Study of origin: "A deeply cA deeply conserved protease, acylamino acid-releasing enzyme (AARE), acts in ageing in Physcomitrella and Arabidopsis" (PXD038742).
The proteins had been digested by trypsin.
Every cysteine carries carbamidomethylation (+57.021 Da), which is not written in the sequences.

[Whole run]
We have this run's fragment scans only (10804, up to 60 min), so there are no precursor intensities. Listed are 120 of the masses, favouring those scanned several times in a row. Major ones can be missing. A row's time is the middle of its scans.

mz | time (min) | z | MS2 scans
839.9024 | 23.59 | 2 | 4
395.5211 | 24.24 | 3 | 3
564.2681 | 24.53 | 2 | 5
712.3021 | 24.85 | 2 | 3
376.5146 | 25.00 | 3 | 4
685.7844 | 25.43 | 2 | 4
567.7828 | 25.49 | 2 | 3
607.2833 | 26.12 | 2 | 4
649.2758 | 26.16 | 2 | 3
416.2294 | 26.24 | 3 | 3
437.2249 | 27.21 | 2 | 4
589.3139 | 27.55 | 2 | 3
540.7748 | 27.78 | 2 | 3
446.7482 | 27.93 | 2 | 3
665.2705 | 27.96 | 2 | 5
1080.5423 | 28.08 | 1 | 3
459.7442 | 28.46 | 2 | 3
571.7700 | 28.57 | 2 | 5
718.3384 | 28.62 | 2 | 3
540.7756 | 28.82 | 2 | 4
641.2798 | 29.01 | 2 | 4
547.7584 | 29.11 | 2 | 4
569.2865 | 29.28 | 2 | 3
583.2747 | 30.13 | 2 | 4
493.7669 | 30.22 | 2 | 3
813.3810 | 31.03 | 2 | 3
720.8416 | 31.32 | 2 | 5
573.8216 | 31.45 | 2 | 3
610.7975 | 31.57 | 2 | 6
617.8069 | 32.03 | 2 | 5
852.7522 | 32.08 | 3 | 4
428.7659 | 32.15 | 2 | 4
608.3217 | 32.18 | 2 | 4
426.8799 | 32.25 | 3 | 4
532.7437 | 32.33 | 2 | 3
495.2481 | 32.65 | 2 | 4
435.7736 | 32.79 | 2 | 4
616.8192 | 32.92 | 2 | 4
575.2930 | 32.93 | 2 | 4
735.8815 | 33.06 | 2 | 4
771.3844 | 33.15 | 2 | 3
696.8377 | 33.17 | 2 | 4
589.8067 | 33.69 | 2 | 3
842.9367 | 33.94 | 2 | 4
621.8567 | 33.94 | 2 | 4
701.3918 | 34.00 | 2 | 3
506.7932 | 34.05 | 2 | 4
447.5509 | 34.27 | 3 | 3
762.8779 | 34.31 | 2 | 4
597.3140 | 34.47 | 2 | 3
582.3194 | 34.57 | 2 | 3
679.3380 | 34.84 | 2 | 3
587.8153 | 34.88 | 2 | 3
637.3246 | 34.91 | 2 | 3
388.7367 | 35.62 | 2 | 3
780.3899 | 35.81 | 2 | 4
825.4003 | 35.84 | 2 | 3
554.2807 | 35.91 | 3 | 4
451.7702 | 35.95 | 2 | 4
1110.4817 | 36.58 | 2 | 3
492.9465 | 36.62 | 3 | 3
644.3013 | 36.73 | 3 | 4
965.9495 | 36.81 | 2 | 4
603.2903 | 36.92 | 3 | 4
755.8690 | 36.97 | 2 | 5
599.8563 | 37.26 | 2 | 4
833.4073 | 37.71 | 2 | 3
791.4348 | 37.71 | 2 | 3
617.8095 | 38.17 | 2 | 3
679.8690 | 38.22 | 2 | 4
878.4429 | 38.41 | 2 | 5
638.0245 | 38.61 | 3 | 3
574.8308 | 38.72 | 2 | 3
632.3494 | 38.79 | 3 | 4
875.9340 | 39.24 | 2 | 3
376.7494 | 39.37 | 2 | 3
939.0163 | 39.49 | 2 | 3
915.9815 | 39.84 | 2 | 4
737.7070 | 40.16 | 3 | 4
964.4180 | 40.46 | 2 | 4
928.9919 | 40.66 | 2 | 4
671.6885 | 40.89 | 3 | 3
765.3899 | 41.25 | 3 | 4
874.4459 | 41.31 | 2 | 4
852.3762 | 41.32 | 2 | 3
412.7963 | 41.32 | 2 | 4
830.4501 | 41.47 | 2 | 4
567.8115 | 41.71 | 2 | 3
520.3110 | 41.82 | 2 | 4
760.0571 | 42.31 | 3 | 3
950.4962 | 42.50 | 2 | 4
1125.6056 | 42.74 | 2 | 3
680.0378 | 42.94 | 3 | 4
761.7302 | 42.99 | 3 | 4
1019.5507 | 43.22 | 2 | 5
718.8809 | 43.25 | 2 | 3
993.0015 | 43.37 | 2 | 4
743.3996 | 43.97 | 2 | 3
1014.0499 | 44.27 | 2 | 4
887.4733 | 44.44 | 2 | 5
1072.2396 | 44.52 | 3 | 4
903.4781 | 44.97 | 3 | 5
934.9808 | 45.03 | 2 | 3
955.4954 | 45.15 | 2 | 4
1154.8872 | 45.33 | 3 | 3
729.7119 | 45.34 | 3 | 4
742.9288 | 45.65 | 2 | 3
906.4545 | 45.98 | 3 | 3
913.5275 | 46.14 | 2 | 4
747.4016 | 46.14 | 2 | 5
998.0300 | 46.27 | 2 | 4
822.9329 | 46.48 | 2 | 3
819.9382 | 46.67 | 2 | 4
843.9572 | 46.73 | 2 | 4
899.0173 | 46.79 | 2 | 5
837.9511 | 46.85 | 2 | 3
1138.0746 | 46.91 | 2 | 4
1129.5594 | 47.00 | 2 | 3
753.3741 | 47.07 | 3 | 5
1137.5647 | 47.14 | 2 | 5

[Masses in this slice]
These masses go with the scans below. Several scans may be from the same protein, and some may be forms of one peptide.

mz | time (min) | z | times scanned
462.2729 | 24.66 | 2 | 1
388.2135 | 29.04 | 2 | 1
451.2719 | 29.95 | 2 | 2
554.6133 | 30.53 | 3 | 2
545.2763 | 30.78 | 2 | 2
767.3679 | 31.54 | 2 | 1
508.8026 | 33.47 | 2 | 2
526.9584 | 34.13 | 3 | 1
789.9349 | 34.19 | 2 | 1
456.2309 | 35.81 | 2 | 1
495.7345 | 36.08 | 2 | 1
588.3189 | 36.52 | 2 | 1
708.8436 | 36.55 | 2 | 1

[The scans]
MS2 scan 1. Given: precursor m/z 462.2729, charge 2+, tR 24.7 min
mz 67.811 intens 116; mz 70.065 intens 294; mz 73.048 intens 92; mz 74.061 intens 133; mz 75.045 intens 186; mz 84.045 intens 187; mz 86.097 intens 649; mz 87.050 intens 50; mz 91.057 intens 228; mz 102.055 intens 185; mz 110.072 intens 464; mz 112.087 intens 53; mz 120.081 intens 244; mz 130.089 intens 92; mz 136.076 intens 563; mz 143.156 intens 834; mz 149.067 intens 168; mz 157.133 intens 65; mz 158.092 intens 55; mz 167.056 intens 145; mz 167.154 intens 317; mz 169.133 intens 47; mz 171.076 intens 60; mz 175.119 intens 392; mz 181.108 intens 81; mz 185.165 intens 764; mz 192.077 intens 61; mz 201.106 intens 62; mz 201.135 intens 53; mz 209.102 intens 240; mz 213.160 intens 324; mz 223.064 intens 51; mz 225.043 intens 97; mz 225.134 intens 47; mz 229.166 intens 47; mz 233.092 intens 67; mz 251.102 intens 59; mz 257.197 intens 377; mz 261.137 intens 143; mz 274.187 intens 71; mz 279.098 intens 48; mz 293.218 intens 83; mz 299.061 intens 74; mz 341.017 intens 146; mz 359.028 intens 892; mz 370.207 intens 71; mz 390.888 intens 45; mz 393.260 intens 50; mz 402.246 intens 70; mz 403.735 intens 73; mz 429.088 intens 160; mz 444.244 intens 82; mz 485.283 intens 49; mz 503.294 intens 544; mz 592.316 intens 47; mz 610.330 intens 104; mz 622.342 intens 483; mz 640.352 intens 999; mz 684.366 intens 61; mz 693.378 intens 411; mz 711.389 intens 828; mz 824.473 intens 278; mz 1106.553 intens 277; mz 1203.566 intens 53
Peak labels: 175.12: y1 +R; 274.19: y2 +V; 402.25: y3 +Q; 503.29: y4 +T; 640.35: y5 +H; 711.39: y6 +A; 824.47: y7 +L; 213.16: b2 +VL; 158.09: y1-NH3; 485.28: y4-H2O; 622.34: y5-H2O; 693.38: y6-H2O; 403.74: y7-H2O++; 185.17: a2; 181.11: int(AH-CO); 209.10: int(AH); 74.06: imm(T); 84.05: imm(Q-NH3); 86.10: imm(L/I); 110.07: imm(H); 112.09: imm(R-NH3)
Proposed peptides:
- VLAHTQVR (confidence 99%)
Protein: Predicted protein (LOC112287758, A9TUZ9, Physcomitrium patens)

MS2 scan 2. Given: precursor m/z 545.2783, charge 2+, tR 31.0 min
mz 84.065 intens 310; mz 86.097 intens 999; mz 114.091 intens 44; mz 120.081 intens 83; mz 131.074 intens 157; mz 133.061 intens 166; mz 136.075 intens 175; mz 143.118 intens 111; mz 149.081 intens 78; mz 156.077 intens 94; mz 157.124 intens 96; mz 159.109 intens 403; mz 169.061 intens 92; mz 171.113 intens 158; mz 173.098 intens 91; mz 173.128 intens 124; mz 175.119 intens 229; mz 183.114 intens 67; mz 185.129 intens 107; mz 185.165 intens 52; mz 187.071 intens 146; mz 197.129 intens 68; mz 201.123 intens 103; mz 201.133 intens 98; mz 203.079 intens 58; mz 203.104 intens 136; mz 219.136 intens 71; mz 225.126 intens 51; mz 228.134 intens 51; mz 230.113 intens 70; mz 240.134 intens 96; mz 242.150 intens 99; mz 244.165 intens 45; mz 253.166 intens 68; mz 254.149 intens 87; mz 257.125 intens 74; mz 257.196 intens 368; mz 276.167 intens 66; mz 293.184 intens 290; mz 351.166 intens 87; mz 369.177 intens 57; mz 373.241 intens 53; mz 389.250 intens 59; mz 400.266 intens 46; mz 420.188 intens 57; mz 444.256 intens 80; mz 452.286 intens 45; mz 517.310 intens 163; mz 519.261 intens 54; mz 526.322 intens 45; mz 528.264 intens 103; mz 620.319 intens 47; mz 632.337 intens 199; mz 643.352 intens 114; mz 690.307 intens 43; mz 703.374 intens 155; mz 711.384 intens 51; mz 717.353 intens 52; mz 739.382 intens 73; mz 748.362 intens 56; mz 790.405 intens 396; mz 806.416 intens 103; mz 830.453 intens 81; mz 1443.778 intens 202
Peak labels: 175.12: y1 +R; 276.17: y2 +T; 389.25: y3 +L; 517.31: y4 +Q; 632.34: y5 +D; 703.37: y6 +A; 790.41: y7 +S; 187.07: b2 +EG; 169.06: b2-H2O; 369.18: b4-H2O; 86.10: imm(L/I)
Proposed peptides:
- EGISADQLTR (confidence 99%)
Protein: Nuclear pore protein (LOC112283147, A0A2K1KGC8, Physcomitrium patens)

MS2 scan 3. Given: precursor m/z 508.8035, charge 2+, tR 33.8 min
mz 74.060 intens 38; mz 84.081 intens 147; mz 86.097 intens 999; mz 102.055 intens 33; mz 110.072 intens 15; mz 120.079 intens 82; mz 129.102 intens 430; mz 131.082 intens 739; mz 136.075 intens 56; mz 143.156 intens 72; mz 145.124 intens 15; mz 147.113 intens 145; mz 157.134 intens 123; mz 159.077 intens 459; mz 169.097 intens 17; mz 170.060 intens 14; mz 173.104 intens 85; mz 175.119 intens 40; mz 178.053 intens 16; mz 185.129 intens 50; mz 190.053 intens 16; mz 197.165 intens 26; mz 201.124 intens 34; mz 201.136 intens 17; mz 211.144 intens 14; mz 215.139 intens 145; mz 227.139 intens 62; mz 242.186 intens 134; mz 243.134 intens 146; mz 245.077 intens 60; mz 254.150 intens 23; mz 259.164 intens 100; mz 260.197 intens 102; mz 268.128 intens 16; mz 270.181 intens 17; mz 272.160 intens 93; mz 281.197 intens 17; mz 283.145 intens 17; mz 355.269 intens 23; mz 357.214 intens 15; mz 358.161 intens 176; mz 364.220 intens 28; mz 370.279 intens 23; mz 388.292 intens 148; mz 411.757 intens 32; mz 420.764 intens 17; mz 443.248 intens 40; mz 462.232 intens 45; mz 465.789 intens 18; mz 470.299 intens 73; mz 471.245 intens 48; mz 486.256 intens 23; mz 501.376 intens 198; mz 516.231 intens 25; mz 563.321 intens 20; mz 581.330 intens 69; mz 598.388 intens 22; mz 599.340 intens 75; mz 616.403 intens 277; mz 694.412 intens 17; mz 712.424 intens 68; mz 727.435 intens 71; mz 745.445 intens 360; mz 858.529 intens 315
Peak labels: 147.11: y1 +K; 260.20: y2 +L; 388.29: y3 +K; 501.38: y4 +I; 616.40: y5 +D; 745.45: y6 +E; 858.53: y7 +L; 159.08: b2 +SA; 272.16: b3 +L; 516.23: b5 +ED; 129.10: y1-H2O; 242.19: y2-H2O; 370.28: y3-H2O; 598.39: y5-H2O; 727.44: y6-H2O; 364.22: y6-H2O++; 420.76: y7-H2O++; 254.15: b3-H2O; 131.08: a2; 157.13: int(AL-CO); 185.13: int(AL); 215.14: int(LE-CO); 243.13: int(LE); 245.08: int(ED); 355.27: int(IKL); 357.21: int(DIK); 358.16: int(LED); 470.30: int(DIKL); 471.25: int(LEDI); 486.26: int(EDIK); 84.08: imm(K-NH3); 86.10: imm(L/I); 102.06: imm(E)
Proposed peptides:
- SALEDIKLK (confidence 99%)
Protein: Predicted protein (LOC112287758, A9TUZ9, Physcomitrium patens)

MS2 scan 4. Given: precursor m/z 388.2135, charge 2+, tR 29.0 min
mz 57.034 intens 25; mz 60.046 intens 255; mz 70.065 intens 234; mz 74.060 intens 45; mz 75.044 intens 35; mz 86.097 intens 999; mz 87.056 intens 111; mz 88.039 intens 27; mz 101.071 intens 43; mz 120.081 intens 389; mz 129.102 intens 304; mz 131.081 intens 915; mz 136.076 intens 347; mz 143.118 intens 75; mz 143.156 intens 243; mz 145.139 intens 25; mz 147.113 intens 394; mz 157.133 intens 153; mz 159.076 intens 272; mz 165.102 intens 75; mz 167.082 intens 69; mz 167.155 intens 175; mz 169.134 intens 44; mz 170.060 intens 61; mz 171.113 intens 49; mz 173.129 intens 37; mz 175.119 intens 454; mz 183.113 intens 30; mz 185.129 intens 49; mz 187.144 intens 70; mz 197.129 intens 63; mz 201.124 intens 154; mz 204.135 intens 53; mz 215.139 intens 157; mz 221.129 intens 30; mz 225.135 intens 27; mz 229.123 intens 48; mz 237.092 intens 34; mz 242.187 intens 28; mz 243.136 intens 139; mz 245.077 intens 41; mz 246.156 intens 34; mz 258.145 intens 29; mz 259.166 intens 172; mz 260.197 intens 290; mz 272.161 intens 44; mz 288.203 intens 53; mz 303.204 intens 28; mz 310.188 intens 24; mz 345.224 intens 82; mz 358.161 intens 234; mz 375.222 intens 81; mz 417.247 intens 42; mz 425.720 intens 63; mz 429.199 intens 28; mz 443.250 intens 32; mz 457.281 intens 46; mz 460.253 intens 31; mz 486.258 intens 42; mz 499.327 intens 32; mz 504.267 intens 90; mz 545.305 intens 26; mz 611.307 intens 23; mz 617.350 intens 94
Compared with scan 3, the neutral mass is about 241.18 Da lighter. Recurring here: that scan's b2, b3, y1 and y2. Moved by the same mass: that scan's y5 to 375.22 (y3 here), y6 to 504.27 (y4 here), y7 to 617.35 (y5 here).
Peak labels: 147.11: y1 +K; 260.20: y2 +I; 375.22: y3 +D; 504.27: y4 +E; 617.35: y5 +L; 159.08: b2 +SA; 272.16: b3 +L; 129.10: y1-H2O; 242.19: y2-H2O; 486.26: y4-H2O; 611.31: b6-H2O; 131.08: a2; 358.16: int(LED); 429.20: int(ALED); 86.10: imm(L/I); 88.04: imm(D)
Proposed peptides:
- SALEDIK (confidence 95%)
Protein: Predicted protein (LOC112287758, A9TUZ9, Physcomitrium patens)

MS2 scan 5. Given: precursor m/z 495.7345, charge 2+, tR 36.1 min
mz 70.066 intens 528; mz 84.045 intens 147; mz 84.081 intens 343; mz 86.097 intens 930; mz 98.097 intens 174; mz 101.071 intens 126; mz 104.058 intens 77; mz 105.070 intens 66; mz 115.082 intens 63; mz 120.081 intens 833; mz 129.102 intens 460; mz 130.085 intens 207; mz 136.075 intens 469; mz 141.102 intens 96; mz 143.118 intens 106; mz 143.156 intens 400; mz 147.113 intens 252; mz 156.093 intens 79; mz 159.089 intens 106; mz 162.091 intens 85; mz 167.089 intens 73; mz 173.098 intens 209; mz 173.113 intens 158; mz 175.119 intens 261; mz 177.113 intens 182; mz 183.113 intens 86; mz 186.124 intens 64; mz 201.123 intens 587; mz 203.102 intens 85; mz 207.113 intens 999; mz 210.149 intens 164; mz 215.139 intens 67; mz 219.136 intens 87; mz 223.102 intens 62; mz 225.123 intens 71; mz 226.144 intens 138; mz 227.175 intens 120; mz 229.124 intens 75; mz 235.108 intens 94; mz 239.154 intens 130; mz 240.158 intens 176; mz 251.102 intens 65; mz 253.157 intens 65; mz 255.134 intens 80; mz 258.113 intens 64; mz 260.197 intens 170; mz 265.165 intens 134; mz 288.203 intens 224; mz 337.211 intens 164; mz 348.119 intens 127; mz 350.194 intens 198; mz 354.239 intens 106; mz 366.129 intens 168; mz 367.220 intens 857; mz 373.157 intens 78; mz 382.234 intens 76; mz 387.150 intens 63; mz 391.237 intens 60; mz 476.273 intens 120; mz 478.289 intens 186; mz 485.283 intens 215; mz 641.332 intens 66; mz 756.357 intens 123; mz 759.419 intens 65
Peak labels: 147.11: y1 +K; 260.20: y2 +L; 391.24: y3 +M; 641.33: y5 +SY; 756.36: y6 +D; 235.11: b2 +SF; 129.10: y1-H2O; 130.09: y1-NH3; 207.11: a2; 348.12: int(DSY-H2O); 366.13: int(DSY); 84.08: imm(K-NH3); 86.10: imm(L/I); 120.08: imm(F); 136.08: imm(Y)
Proposed peptides:
- SFDSYMLK (confidence 98%)
Protein: Nuclear pore protein (LOC112283147, A0A2K1KGC8, Physcomitrium patens)

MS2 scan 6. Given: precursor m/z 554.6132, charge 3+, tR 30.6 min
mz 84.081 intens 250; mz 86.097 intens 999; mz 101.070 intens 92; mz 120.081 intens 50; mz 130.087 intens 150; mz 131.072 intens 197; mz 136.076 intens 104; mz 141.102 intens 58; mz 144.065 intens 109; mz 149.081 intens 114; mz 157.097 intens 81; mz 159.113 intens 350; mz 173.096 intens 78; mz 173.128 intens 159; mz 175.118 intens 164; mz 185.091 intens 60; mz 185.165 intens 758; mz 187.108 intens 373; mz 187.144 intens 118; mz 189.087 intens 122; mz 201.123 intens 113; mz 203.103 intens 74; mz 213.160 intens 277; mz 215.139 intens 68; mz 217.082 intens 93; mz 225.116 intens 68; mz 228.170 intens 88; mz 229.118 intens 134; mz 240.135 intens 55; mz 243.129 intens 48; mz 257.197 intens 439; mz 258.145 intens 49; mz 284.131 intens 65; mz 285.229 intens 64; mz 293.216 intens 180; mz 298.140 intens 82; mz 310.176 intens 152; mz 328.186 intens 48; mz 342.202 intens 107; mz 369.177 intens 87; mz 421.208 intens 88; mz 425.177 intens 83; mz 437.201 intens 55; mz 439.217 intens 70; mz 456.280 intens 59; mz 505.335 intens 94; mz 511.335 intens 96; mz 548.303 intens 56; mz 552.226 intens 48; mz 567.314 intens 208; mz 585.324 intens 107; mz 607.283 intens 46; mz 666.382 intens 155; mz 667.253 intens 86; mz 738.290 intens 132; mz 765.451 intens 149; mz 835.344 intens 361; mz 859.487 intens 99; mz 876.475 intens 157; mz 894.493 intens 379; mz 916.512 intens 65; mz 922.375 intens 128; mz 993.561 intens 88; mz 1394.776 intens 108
Peak labels: 548.30: y5; 859.49: y8 +PTI; 916.51: y9 +G; 217.08: b2 +DT; 130.09: y1-NH3; 257.20: y2-H2O; 189.09: a2; 84.08: imm(K-NH3); 86.10: imm(L/I)
Proposed peptides:
- DTIEDTAGPTIDSAKK (confidence 90%)
Protein: Large ribosomal subunit protein uL18c (LOC112284267, A0A2K1KCX0, Physcomitrium patens)
Looks chimeric with: LVEVVKEYK, charge 2, m/z 553.83; its peaks: 213.16: b2; 310.18: y2; 342.20: b3; 439.22: y3; 567.31: y4; 666.38: y5; 765.45: y6; 894.49: y7; 993.56: y8

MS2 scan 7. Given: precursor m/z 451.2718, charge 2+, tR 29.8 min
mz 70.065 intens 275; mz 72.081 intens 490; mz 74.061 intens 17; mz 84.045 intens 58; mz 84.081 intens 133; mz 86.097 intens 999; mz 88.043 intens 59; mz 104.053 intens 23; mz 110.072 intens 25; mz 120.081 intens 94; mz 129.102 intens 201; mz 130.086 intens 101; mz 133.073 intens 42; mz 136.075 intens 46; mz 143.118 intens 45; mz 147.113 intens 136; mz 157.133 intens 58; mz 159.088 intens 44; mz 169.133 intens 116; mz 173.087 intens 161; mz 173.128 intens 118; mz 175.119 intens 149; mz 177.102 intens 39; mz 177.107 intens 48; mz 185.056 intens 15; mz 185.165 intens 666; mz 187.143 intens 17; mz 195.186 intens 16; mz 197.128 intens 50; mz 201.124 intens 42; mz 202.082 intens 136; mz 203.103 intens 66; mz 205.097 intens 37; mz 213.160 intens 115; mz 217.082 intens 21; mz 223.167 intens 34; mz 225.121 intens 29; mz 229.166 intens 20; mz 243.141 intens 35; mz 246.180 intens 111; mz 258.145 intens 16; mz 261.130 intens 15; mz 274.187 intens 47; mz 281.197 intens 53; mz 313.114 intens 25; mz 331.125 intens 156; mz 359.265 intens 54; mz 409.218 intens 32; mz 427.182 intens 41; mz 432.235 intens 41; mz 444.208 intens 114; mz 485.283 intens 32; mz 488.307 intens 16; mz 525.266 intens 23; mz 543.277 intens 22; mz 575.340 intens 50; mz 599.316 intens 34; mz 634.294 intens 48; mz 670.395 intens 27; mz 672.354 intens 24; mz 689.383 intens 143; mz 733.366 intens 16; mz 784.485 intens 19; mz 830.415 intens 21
Peak labels: 147.11: y1 +K; 246.18: y2 +V; 359.27: y3 +L; 488.31: y4 +E; 575.34: y5 +S; 689.38: y6 +N; 213.16: b2 +LV; 543.28: b5 +NSE; 129.10: y1-H2O; 130.09: y1-NH3; 672.35: y6-NH3; 525.27: b5-H2O; 185.17: a2; 202.08: int(NS); 217.08: int(SE); 313.11: int(NSE-H2O); 331.13: int(NSE); 444.21: int(NSEL); 72.08: imm(V); 84.05: imm(E-H2O); 84.08: imm(K-NH3); 86.10: imm(L/I)
Proposed peptides:
- LVNSELVK (confidence 99%)
Protein: HVA22-like protein (LOC112277971, A9TSJ5, Physcomitrium patens)

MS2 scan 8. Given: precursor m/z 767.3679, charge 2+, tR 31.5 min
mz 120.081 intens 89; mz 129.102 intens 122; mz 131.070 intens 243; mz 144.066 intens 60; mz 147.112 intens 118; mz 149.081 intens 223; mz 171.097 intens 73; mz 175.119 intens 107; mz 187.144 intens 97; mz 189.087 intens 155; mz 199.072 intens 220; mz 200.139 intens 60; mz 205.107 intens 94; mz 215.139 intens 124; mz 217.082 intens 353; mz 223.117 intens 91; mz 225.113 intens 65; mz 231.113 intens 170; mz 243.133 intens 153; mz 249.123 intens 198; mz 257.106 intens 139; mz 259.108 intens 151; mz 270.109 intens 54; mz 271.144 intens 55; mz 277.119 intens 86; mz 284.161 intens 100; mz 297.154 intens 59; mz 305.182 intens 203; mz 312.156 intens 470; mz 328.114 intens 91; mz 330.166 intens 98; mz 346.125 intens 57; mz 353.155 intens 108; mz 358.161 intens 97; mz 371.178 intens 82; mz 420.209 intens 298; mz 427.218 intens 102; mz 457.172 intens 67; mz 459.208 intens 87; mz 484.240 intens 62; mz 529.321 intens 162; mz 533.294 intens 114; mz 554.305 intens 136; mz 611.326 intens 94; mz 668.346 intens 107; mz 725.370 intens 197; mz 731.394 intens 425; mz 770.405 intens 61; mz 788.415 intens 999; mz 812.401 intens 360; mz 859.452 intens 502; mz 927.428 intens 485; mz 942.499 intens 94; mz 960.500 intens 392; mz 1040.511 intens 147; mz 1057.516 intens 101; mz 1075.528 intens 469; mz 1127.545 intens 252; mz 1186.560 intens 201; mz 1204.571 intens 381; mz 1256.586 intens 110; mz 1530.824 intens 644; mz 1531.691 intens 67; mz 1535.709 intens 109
Relative to scan 6, this peptide measures about 128.10 Da lighter. Recurring here: that scan's b2. Moved by the same mass: that scan's y5 to 420.21 (y4 here), y8 to 731.39 (y7 here), y9 to 788.42 (y8 here).
Peak labels: 147.11: y1 +K; 305.18: y3 +SA; 420.21: y4 +D; 533.29: y5 +I; 731.39: y7 +PT; 788.42: y8 +G; 859.45: y9 +A; 960.50: y10 +T; 1075.53: y11 +D; 1204.57: y12 +E; 217.08: b2 +DT; 330.17: b3 +I; 459.21: b4 +E; 129.10: y1-H2O; 200.14: y2-H2O; 770.41: y8-H2O; 1057.52: y11-H2O; 1186.56: y12-H2O; 199.07: b2-H2O; 312.16: b3-H2O; 189.09: a2; 187.14: int(TI-CO); 215.14: int(TI); 243.13: int(IE); 328.11: int(EDT-H2O); 346.13: int(EDT); 358.16: int(IED); 427.22: int(PTID)
Proposed peptides:
- DTIEDTAGPTIDSAK (confidence 99%)
Protein: Large ribosomal subunit protein uL18c (LOC112284267, A0A2K1KCX0, Physcomitrium patens)

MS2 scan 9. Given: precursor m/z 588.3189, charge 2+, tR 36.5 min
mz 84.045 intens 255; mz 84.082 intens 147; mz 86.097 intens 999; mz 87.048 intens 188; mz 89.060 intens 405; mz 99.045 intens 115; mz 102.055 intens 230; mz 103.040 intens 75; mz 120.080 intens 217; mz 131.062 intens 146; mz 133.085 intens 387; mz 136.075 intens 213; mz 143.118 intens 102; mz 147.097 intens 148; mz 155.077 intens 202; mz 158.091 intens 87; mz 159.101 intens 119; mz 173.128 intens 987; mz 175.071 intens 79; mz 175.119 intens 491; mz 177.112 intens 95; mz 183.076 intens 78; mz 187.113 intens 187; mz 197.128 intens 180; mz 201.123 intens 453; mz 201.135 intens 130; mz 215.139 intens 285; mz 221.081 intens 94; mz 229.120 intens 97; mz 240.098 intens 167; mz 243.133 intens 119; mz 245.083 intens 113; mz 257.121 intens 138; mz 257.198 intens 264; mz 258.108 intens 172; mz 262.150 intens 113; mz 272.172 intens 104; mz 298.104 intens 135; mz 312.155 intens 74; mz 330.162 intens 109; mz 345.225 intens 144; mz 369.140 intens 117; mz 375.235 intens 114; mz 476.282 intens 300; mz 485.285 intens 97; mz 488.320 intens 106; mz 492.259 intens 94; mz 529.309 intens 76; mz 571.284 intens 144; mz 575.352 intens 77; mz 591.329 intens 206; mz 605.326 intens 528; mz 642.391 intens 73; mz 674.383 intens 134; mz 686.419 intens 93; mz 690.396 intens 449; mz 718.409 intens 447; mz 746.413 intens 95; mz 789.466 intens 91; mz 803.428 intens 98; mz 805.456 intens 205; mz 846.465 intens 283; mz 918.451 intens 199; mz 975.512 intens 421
Peak labels: 175.12: y1 +R; 262.15: y2 +S; 375.24: y3 +L; 476.28: y4 +T; 605.33: y5 +E; 718.41: y6 +L; 846.47: y7 +Q; 975.51: y8 +E; 201.12: b2 +SL; 330.16: b3 +E; 158.09: y1-NH3; 312.16: b3-H2O; 173.13: a2; 197.13: int(TL-H2O); 215.14: int(TL); 240.10: int(EQ-H2O); 243.13: int(LE); 258.11: int(EQ); 84.05: imm(E-H2O); 86.10: imm(L/I); 102.06: imm(E)
Proposed peptides:
- SLEQLETLSR (confidence 99%)
Protein: Nuclear pore protein (LOC112283147, A0A2K1KGC8, Physcomitrium patens)
Looks chimeric with: EADAVVVSMVR, charge 2, m/z 588.31; its peaks: 492.26: y4; 591.33: y5; 690.40: y6; 789.47: y7

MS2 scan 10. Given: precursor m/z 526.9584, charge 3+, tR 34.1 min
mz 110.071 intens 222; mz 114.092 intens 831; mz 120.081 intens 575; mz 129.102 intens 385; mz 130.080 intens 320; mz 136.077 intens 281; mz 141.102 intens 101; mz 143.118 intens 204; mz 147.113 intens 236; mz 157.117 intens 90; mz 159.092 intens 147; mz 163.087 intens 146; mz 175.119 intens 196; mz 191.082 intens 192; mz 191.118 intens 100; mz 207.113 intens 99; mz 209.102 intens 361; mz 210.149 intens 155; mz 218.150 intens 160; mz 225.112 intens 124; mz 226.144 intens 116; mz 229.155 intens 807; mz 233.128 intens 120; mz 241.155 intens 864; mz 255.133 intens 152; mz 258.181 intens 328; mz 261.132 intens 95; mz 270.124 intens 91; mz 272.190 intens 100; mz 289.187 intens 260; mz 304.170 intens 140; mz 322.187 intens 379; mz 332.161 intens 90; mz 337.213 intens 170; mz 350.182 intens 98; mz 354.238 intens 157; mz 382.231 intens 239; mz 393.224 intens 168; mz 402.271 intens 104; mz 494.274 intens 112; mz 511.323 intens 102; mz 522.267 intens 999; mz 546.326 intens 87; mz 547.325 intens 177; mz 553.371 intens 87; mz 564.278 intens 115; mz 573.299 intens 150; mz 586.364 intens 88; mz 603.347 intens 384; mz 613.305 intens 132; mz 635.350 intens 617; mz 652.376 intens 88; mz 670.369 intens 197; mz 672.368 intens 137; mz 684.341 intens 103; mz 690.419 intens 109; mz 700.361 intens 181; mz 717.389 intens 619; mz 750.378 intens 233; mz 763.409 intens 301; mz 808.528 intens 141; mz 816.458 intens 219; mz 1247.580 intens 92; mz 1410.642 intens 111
Peak labels: 147.11: y1 +K; 218.15: y2 +A; 289.19: y3 +A; 402.27: y4 +I; 546.33: y6 +GS; 603.35: y7 +G; 717.39: y8 +N; 816.46: y9 +V; 209.10: b2 +AH; 322.19: b3 +L; 393.22: b4 +A; 522.27: b5 +E; 635.35: b6 +I; 763.41: b7 +Q; 129.10: y1-H2O; 700.36: y8-NH3; 494.27: a5; 110.07: imm(H)
Proposed peptides:
- AHLAEIQVNGGSIAAK (confidence 99%)
Protein: a variant or close relative of Predicted protein (LOC112287758, A9TUZ9, Physcomitrium patens)

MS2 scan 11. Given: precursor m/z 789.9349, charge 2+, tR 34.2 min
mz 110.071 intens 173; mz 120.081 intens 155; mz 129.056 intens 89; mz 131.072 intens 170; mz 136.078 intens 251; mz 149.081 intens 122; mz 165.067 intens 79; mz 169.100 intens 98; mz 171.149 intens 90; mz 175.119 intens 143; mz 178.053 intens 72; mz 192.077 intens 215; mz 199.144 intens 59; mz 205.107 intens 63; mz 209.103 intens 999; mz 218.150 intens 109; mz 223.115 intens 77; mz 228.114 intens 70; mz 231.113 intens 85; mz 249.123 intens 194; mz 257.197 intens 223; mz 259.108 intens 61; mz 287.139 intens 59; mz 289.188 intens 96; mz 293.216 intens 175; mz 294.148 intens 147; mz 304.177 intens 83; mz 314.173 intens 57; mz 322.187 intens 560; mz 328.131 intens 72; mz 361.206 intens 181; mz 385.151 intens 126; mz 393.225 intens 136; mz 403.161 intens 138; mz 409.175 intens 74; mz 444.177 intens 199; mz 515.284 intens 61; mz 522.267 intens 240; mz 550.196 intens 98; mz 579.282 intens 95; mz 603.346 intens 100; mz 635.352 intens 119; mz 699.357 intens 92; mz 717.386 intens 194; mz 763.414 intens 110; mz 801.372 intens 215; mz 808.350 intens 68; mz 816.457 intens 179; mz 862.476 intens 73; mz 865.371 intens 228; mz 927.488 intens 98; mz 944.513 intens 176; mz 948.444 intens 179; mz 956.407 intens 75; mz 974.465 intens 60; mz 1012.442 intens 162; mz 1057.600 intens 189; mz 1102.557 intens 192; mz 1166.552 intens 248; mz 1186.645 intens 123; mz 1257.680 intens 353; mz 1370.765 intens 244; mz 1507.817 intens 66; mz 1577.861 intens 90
Same neutral mass as scan 10, in a different charge state and at about the same time. Recurring here: scan 10's b5, b6, b7, y2, y3, y7, y8 and y9.
Peak labels: 218.15: y2 +AK; 289.19: y3 +A; 603.35: y7; 717.39: y8 +N; 816.46: y9 +V; 944.51: y10 +Q; 1057.60: y11 +I; 1186.65: y12 +E; 1257.68: y13 +A; 1370.77: y14 +L; 1507.82: y15 +H; 209.10: b2 +AH; 322.19: b3 +L; 393.23: b4 +A; 522.27: b5 +E; 635.35: b6 +I; 763.41: b7 +Q; 862.48: b8 +V; 927.49: y10-NH3; 304.18: b3-H2O; 314.17: int(LAE); 110.07: imm(H)
Proposed peptides:
- AHLAEIQVNGGSIAAK (confidence 99%)
Protein: a variant or close relative of Predicted protein (LOC112287758, A9TUZ9, Physcomitrium patens)
Looks chimeric with: EFSGM(ox)FGGGDGLDM(ox)K, charge 2, m/z 790.32; its peaks: 294.15: y2; 409.18: y3; 579.28: y5; 808.35: y8; 865.37: y9; 1012.44: y10

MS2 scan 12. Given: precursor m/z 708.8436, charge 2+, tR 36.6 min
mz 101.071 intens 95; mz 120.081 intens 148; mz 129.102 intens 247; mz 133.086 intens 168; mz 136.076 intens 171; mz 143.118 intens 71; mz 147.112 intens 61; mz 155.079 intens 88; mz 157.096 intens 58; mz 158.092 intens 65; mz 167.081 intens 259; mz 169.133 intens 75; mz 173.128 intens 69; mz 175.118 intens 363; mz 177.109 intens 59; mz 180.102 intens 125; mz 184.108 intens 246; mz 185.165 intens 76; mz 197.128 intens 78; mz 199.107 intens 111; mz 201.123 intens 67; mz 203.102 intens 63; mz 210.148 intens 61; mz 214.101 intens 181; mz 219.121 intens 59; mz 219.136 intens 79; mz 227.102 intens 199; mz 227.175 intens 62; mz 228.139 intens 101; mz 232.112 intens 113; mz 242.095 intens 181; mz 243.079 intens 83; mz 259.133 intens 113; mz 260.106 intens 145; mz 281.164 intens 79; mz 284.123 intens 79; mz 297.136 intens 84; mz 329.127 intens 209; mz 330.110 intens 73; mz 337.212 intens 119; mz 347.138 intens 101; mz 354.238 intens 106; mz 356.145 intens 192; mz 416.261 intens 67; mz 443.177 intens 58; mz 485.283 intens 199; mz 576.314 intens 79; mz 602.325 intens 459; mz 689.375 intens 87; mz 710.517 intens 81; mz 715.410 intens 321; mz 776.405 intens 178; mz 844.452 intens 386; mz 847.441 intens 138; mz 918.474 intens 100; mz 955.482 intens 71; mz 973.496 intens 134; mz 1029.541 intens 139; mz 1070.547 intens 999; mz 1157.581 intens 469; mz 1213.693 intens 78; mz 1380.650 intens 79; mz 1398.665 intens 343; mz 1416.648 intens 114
Peak labels: 175.12: y1 +R; 416.26: y3 +QL; 602.33: y5 +GE; 715.41: y6 +I; 844.45: y7 +E; 973.50: y8 +E; 1070.55: y9 +P; 1157.58: y10 +S; 260.11: b2 +QM; 347.14: b3 +S; 158.09: y1-NH3; 955.48: y8-H2O; 242.10: b2-H2O; 243.08: b2-NH3; 329.13: b3-H2O; 330.11: b3-NH3; 101.07: a1; 232.11: a2; 199.11: int(PE-CO); 227.10: int(PE); 356.15: int(PEE); 443.18: int(SPEE)
Proposed peptides:
- QMSPEEIGEQLR (confidence 99%)
Protein: Uncharacterized protein (LOC112294052, A0A2K1L365, Physcomitrium patens)

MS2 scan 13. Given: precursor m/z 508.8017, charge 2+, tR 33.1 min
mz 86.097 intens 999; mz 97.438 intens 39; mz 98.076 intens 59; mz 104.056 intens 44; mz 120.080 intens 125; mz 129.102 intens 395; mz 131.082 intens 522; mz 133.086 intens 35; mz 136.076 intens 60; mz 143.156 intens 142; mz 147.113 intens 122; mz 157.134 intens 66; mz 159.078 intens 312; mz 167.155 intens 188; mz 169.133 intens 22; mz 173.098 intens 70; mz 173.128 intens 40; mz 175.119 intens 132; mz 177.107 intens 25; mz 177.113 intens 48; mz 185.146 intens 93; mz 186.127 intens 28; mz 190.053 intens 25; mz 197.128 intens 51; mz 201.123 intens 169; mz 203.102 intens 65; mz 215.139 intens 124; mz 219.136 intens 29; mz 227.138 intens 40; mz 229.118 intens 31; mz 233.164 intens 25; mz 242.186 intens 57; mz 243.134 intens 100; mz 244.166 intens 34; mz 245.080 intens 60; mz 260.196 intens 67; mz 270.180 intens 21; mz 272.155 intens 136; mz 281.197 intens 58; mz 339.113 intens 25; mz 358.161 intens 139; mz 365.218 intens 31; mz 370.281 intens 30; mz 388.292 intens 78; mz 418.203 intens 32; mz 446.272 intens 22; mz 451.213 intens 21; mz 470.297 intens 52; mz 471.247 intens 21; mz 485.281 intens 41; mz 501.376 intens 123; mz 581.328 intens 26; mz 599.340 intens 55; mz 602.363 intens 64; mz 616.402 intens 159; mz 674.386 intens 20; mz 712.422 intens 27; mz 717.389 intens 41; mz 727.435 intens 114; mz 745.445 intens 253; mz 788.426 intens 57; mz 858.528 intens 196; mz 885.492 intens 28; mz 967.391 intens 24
The same precursor as scan 3. Shared peaks include that scan's b2, y1, y2, y3, y4, y5, y6 and y7.
Peak labels: 147.11: y1 +K; 260.20: y2 +L; 388.29: y3 +K; 501.38: y4 +I; 616.40: y5 +D; 745.45: y6 +E; 858.53: y7 +L; 159.08: b2 +SA; 129.10: y1-H2O; 242.19: y2-H2O; 370.28: y3-H2O; 727.44: y6-H2O; 131.08: a2; 244.17: a3; 201.12: int(DI-CO); 215.14: int(LE-CO); 229.12: int(DI); 243.13: int(LE); 358.16: int(LED); 470.30: int(DIKL); 471.25: int(LEDI); 86.10: imm(L/I)
Proposed peptides:
- SALEDIKLK (confidence 99%)
Protein: Predicted protein (LOC112287758, A9TUZ9, Physcomitrium patens)

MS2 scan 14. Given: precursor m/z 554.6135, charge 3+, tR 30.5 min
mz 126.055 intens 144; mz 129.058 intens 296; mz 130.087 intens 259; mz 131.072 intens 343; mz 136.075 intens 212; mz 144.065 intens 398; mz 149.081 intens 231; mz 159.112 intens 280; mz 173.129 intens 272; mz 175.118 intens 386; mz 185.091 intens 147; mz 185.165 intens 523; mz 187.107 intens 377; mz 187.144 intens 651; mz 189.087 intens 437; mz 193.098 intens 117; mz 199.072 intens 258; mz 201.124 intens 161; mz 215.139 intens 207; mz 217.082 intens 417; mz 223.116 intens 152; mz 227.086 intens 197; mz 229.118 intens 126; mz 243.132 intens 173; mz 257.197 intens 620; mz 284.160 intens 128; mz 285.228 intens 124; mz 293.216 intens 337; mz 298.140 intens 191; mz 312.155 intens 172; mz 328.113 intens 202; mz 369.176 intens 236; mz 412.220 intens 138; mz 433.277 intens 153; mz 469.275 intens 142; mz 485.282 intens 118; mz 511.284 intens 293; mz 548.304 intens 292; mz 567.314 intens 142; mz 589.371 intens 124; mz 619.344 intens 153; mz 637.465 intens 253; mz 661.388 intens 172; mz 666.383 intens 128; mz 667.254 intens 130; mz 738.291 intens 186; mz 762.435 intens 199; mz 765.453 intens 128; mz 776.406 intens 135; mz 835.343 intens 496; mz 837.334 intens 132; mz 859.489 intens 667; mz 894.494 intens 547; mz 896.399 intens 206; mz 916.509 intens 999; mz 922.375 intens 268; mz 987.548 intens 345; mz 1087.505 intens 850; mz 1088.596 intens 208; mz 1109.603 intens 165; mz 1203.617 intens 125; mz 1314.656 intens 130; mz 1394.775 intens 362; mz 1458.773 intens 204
Same precursor as scan 6 and at about the same time. The peaks in common include that scan's b2, y5, y8 and y9.
Peak labels: 433.28: y4; 548.30: y5 +D; 661.39: y6 +I; 762.44: y7 +T; 859.49: y8 +P; 916.51: y9 +G; 987.55: y10 +A; 1088.60: y11 +T; 1203.62: y12 +D; 217.08: b2 +DT; 130.09: y1-NH3; 257.20: y2-H2O; 1314.66: y13-H2O; 199.07: b2-H2O; 312.16: b3-H2O; 189.09: a2
Proposed peptides:
- DTIEDTAGPTIDSAKK (confidence 99%)
Protein: Large ribosomal subunit protein uL18c (LOC112284267, A0A2K1KCX0, Physcomitrium patens)
Looks chimeric with: LVEVVKEYK, charge 2, m/z 553.83; its peaks: 567.31: y4; 666.38: y5; 765.45: y6; 894.49: y7

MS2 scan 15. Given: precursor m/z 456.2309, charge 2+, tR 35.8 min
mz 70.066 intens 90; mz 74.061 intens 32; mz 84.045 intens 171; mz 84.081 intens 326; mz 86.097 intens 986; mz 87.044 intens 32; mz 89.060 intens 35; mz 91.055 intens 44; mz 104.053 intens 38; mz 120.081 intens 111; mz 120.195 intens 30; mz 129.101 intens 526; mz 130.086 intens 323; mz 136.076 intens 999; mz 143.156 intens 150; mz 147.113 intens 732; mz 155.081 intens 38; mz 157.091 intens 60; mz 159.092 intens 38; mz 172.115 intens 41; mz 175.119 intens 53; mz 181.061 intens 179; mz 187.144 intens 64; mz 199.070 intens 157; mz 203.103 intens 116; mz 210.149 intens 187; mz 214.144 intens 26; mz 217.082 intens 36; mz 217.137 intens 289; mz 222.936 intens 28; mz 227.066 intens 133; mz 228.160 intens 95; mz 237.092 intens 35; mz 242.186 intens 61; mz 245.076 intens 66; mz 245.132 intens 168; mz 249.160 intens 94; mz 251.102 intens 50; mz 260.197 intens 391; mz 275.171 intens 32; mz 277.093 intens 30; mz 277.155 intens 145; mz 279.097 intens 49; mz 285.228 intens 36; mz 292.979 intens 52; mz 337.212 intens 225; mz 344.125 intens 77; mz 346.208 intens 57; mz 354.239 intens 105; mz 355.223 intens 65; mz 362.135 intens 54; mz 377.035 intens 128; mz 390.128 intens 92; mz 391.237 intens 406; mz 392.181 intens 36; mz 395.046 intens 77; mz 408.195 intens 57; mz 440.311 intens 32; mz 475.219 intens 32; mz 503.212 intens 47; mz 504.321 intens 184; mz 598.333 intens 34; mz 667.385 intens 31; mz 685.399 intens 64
Peak labels: 147.11: y1 +K; 260.20: y2 +L; 391.24: y3 +M; 504.32: y4 +L; 667.39: y5 +Y; 245.08: b2 +ED; 129.10: y1-H2O; 130.09: y1-NH3; 242.19: y2-H2O; 227.07: b2-H2O; 390.13: b3-H2O; 503.21: b4-H2O; 217.08: a2; 217.14: int(LM-CO); 245.13: int(LM); 249.16: int(YL-CO); 251.10: int(DY-CO); 277.16: int(YL); 279.10: int(DY); 392.18: int(DYL); 408.20: int(YLM); 84.05: imm(E-H2O); 84.08: imm(K-NH3); 86.10: imm(L/I); 104.05: imm(M); 136.08: imm(Y)
Proposed peptides:
- EDYLMLK (confidence 50%)
- EDYLMIK (confidence 50%)
Leucine and isoleucine cannot be told apart here.
Protein: Predicted protein (LOC112287758, A9TUZ9, Physcomitrium patens)

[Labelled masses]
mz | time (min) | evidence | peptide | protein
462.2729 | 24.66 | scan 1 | VLAHTQVR | Predicted protein (A9TUZ9)
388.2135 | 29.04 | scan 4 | SALEDIK | Predicted protein (A9TUZ9)
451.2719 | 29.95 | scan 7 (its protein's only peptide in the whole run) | LVNSELVK | HVA22-like protein (A9TSJ5) (rests on one peptide)
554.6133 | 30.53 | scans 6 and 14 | DTIEDTAGPTIDSAKK | Large ribosomal subunit protein uL18c (A0A2K1KCX0)
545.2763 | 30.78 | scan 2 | EGISADQLTR | Nuclear pore protein (A0A2K1KGC8)
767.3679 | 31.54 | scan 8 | DTIEDTAGPTIDSAK | Large ribosomal subunit protein uL18c (A0A2K1KCX0)
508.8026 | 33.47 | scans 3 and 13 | SALEDIKLK | Predicted protein (A9TUZ9)
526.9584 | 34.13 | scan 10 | AHLAEIQVNGGSIAAK | a variant or close relative of Predicted protein (A9TUZ9)
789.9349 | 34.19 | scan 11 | AHLAEIQVNGGSIAAK | a variant or close relative of Predicted protein (A9TUZ9)
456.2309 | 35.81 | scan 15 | EDYLMLK (I or L uncertain) | Predicted protein (A9TUZ9)
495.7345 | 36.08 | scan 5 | SFDSYMLK | Nuclear pore protein (A0A2K1KGC8)
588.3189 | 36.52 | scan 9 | SLEQLETLSR | Nuclear pore protein (A0A2K1KGC8)
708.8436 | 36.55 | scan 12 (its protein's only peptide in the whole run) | QMSPEEIGEQLR | Uncharacterized protein (A0A2K1L365) (rests on one peptide)

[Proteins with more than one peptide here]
- Scans 1, 3, 4, 10, 11, 13 and 15: 5 peptides of Predicted protein (LOC112287758, A9TUZ9, Physcomitrium patens) or of its close relatives.
- Scans 2, 5 and 9: 3 peptides of Nuclear pore protein (LOC112283147, A0A2K1KGC8, Physcomitrium patens). These scans cover residues 37-46, 71-80 and 128-135 of its 861 residues.
- Scans 6, 8 and 14: 2 peptides of Large ribosomal subunit protein uL18c (LOC112284267, A0A2K1KCX0, Physcomitrium patens). These scans cover residues 120-135 of its 179 residues.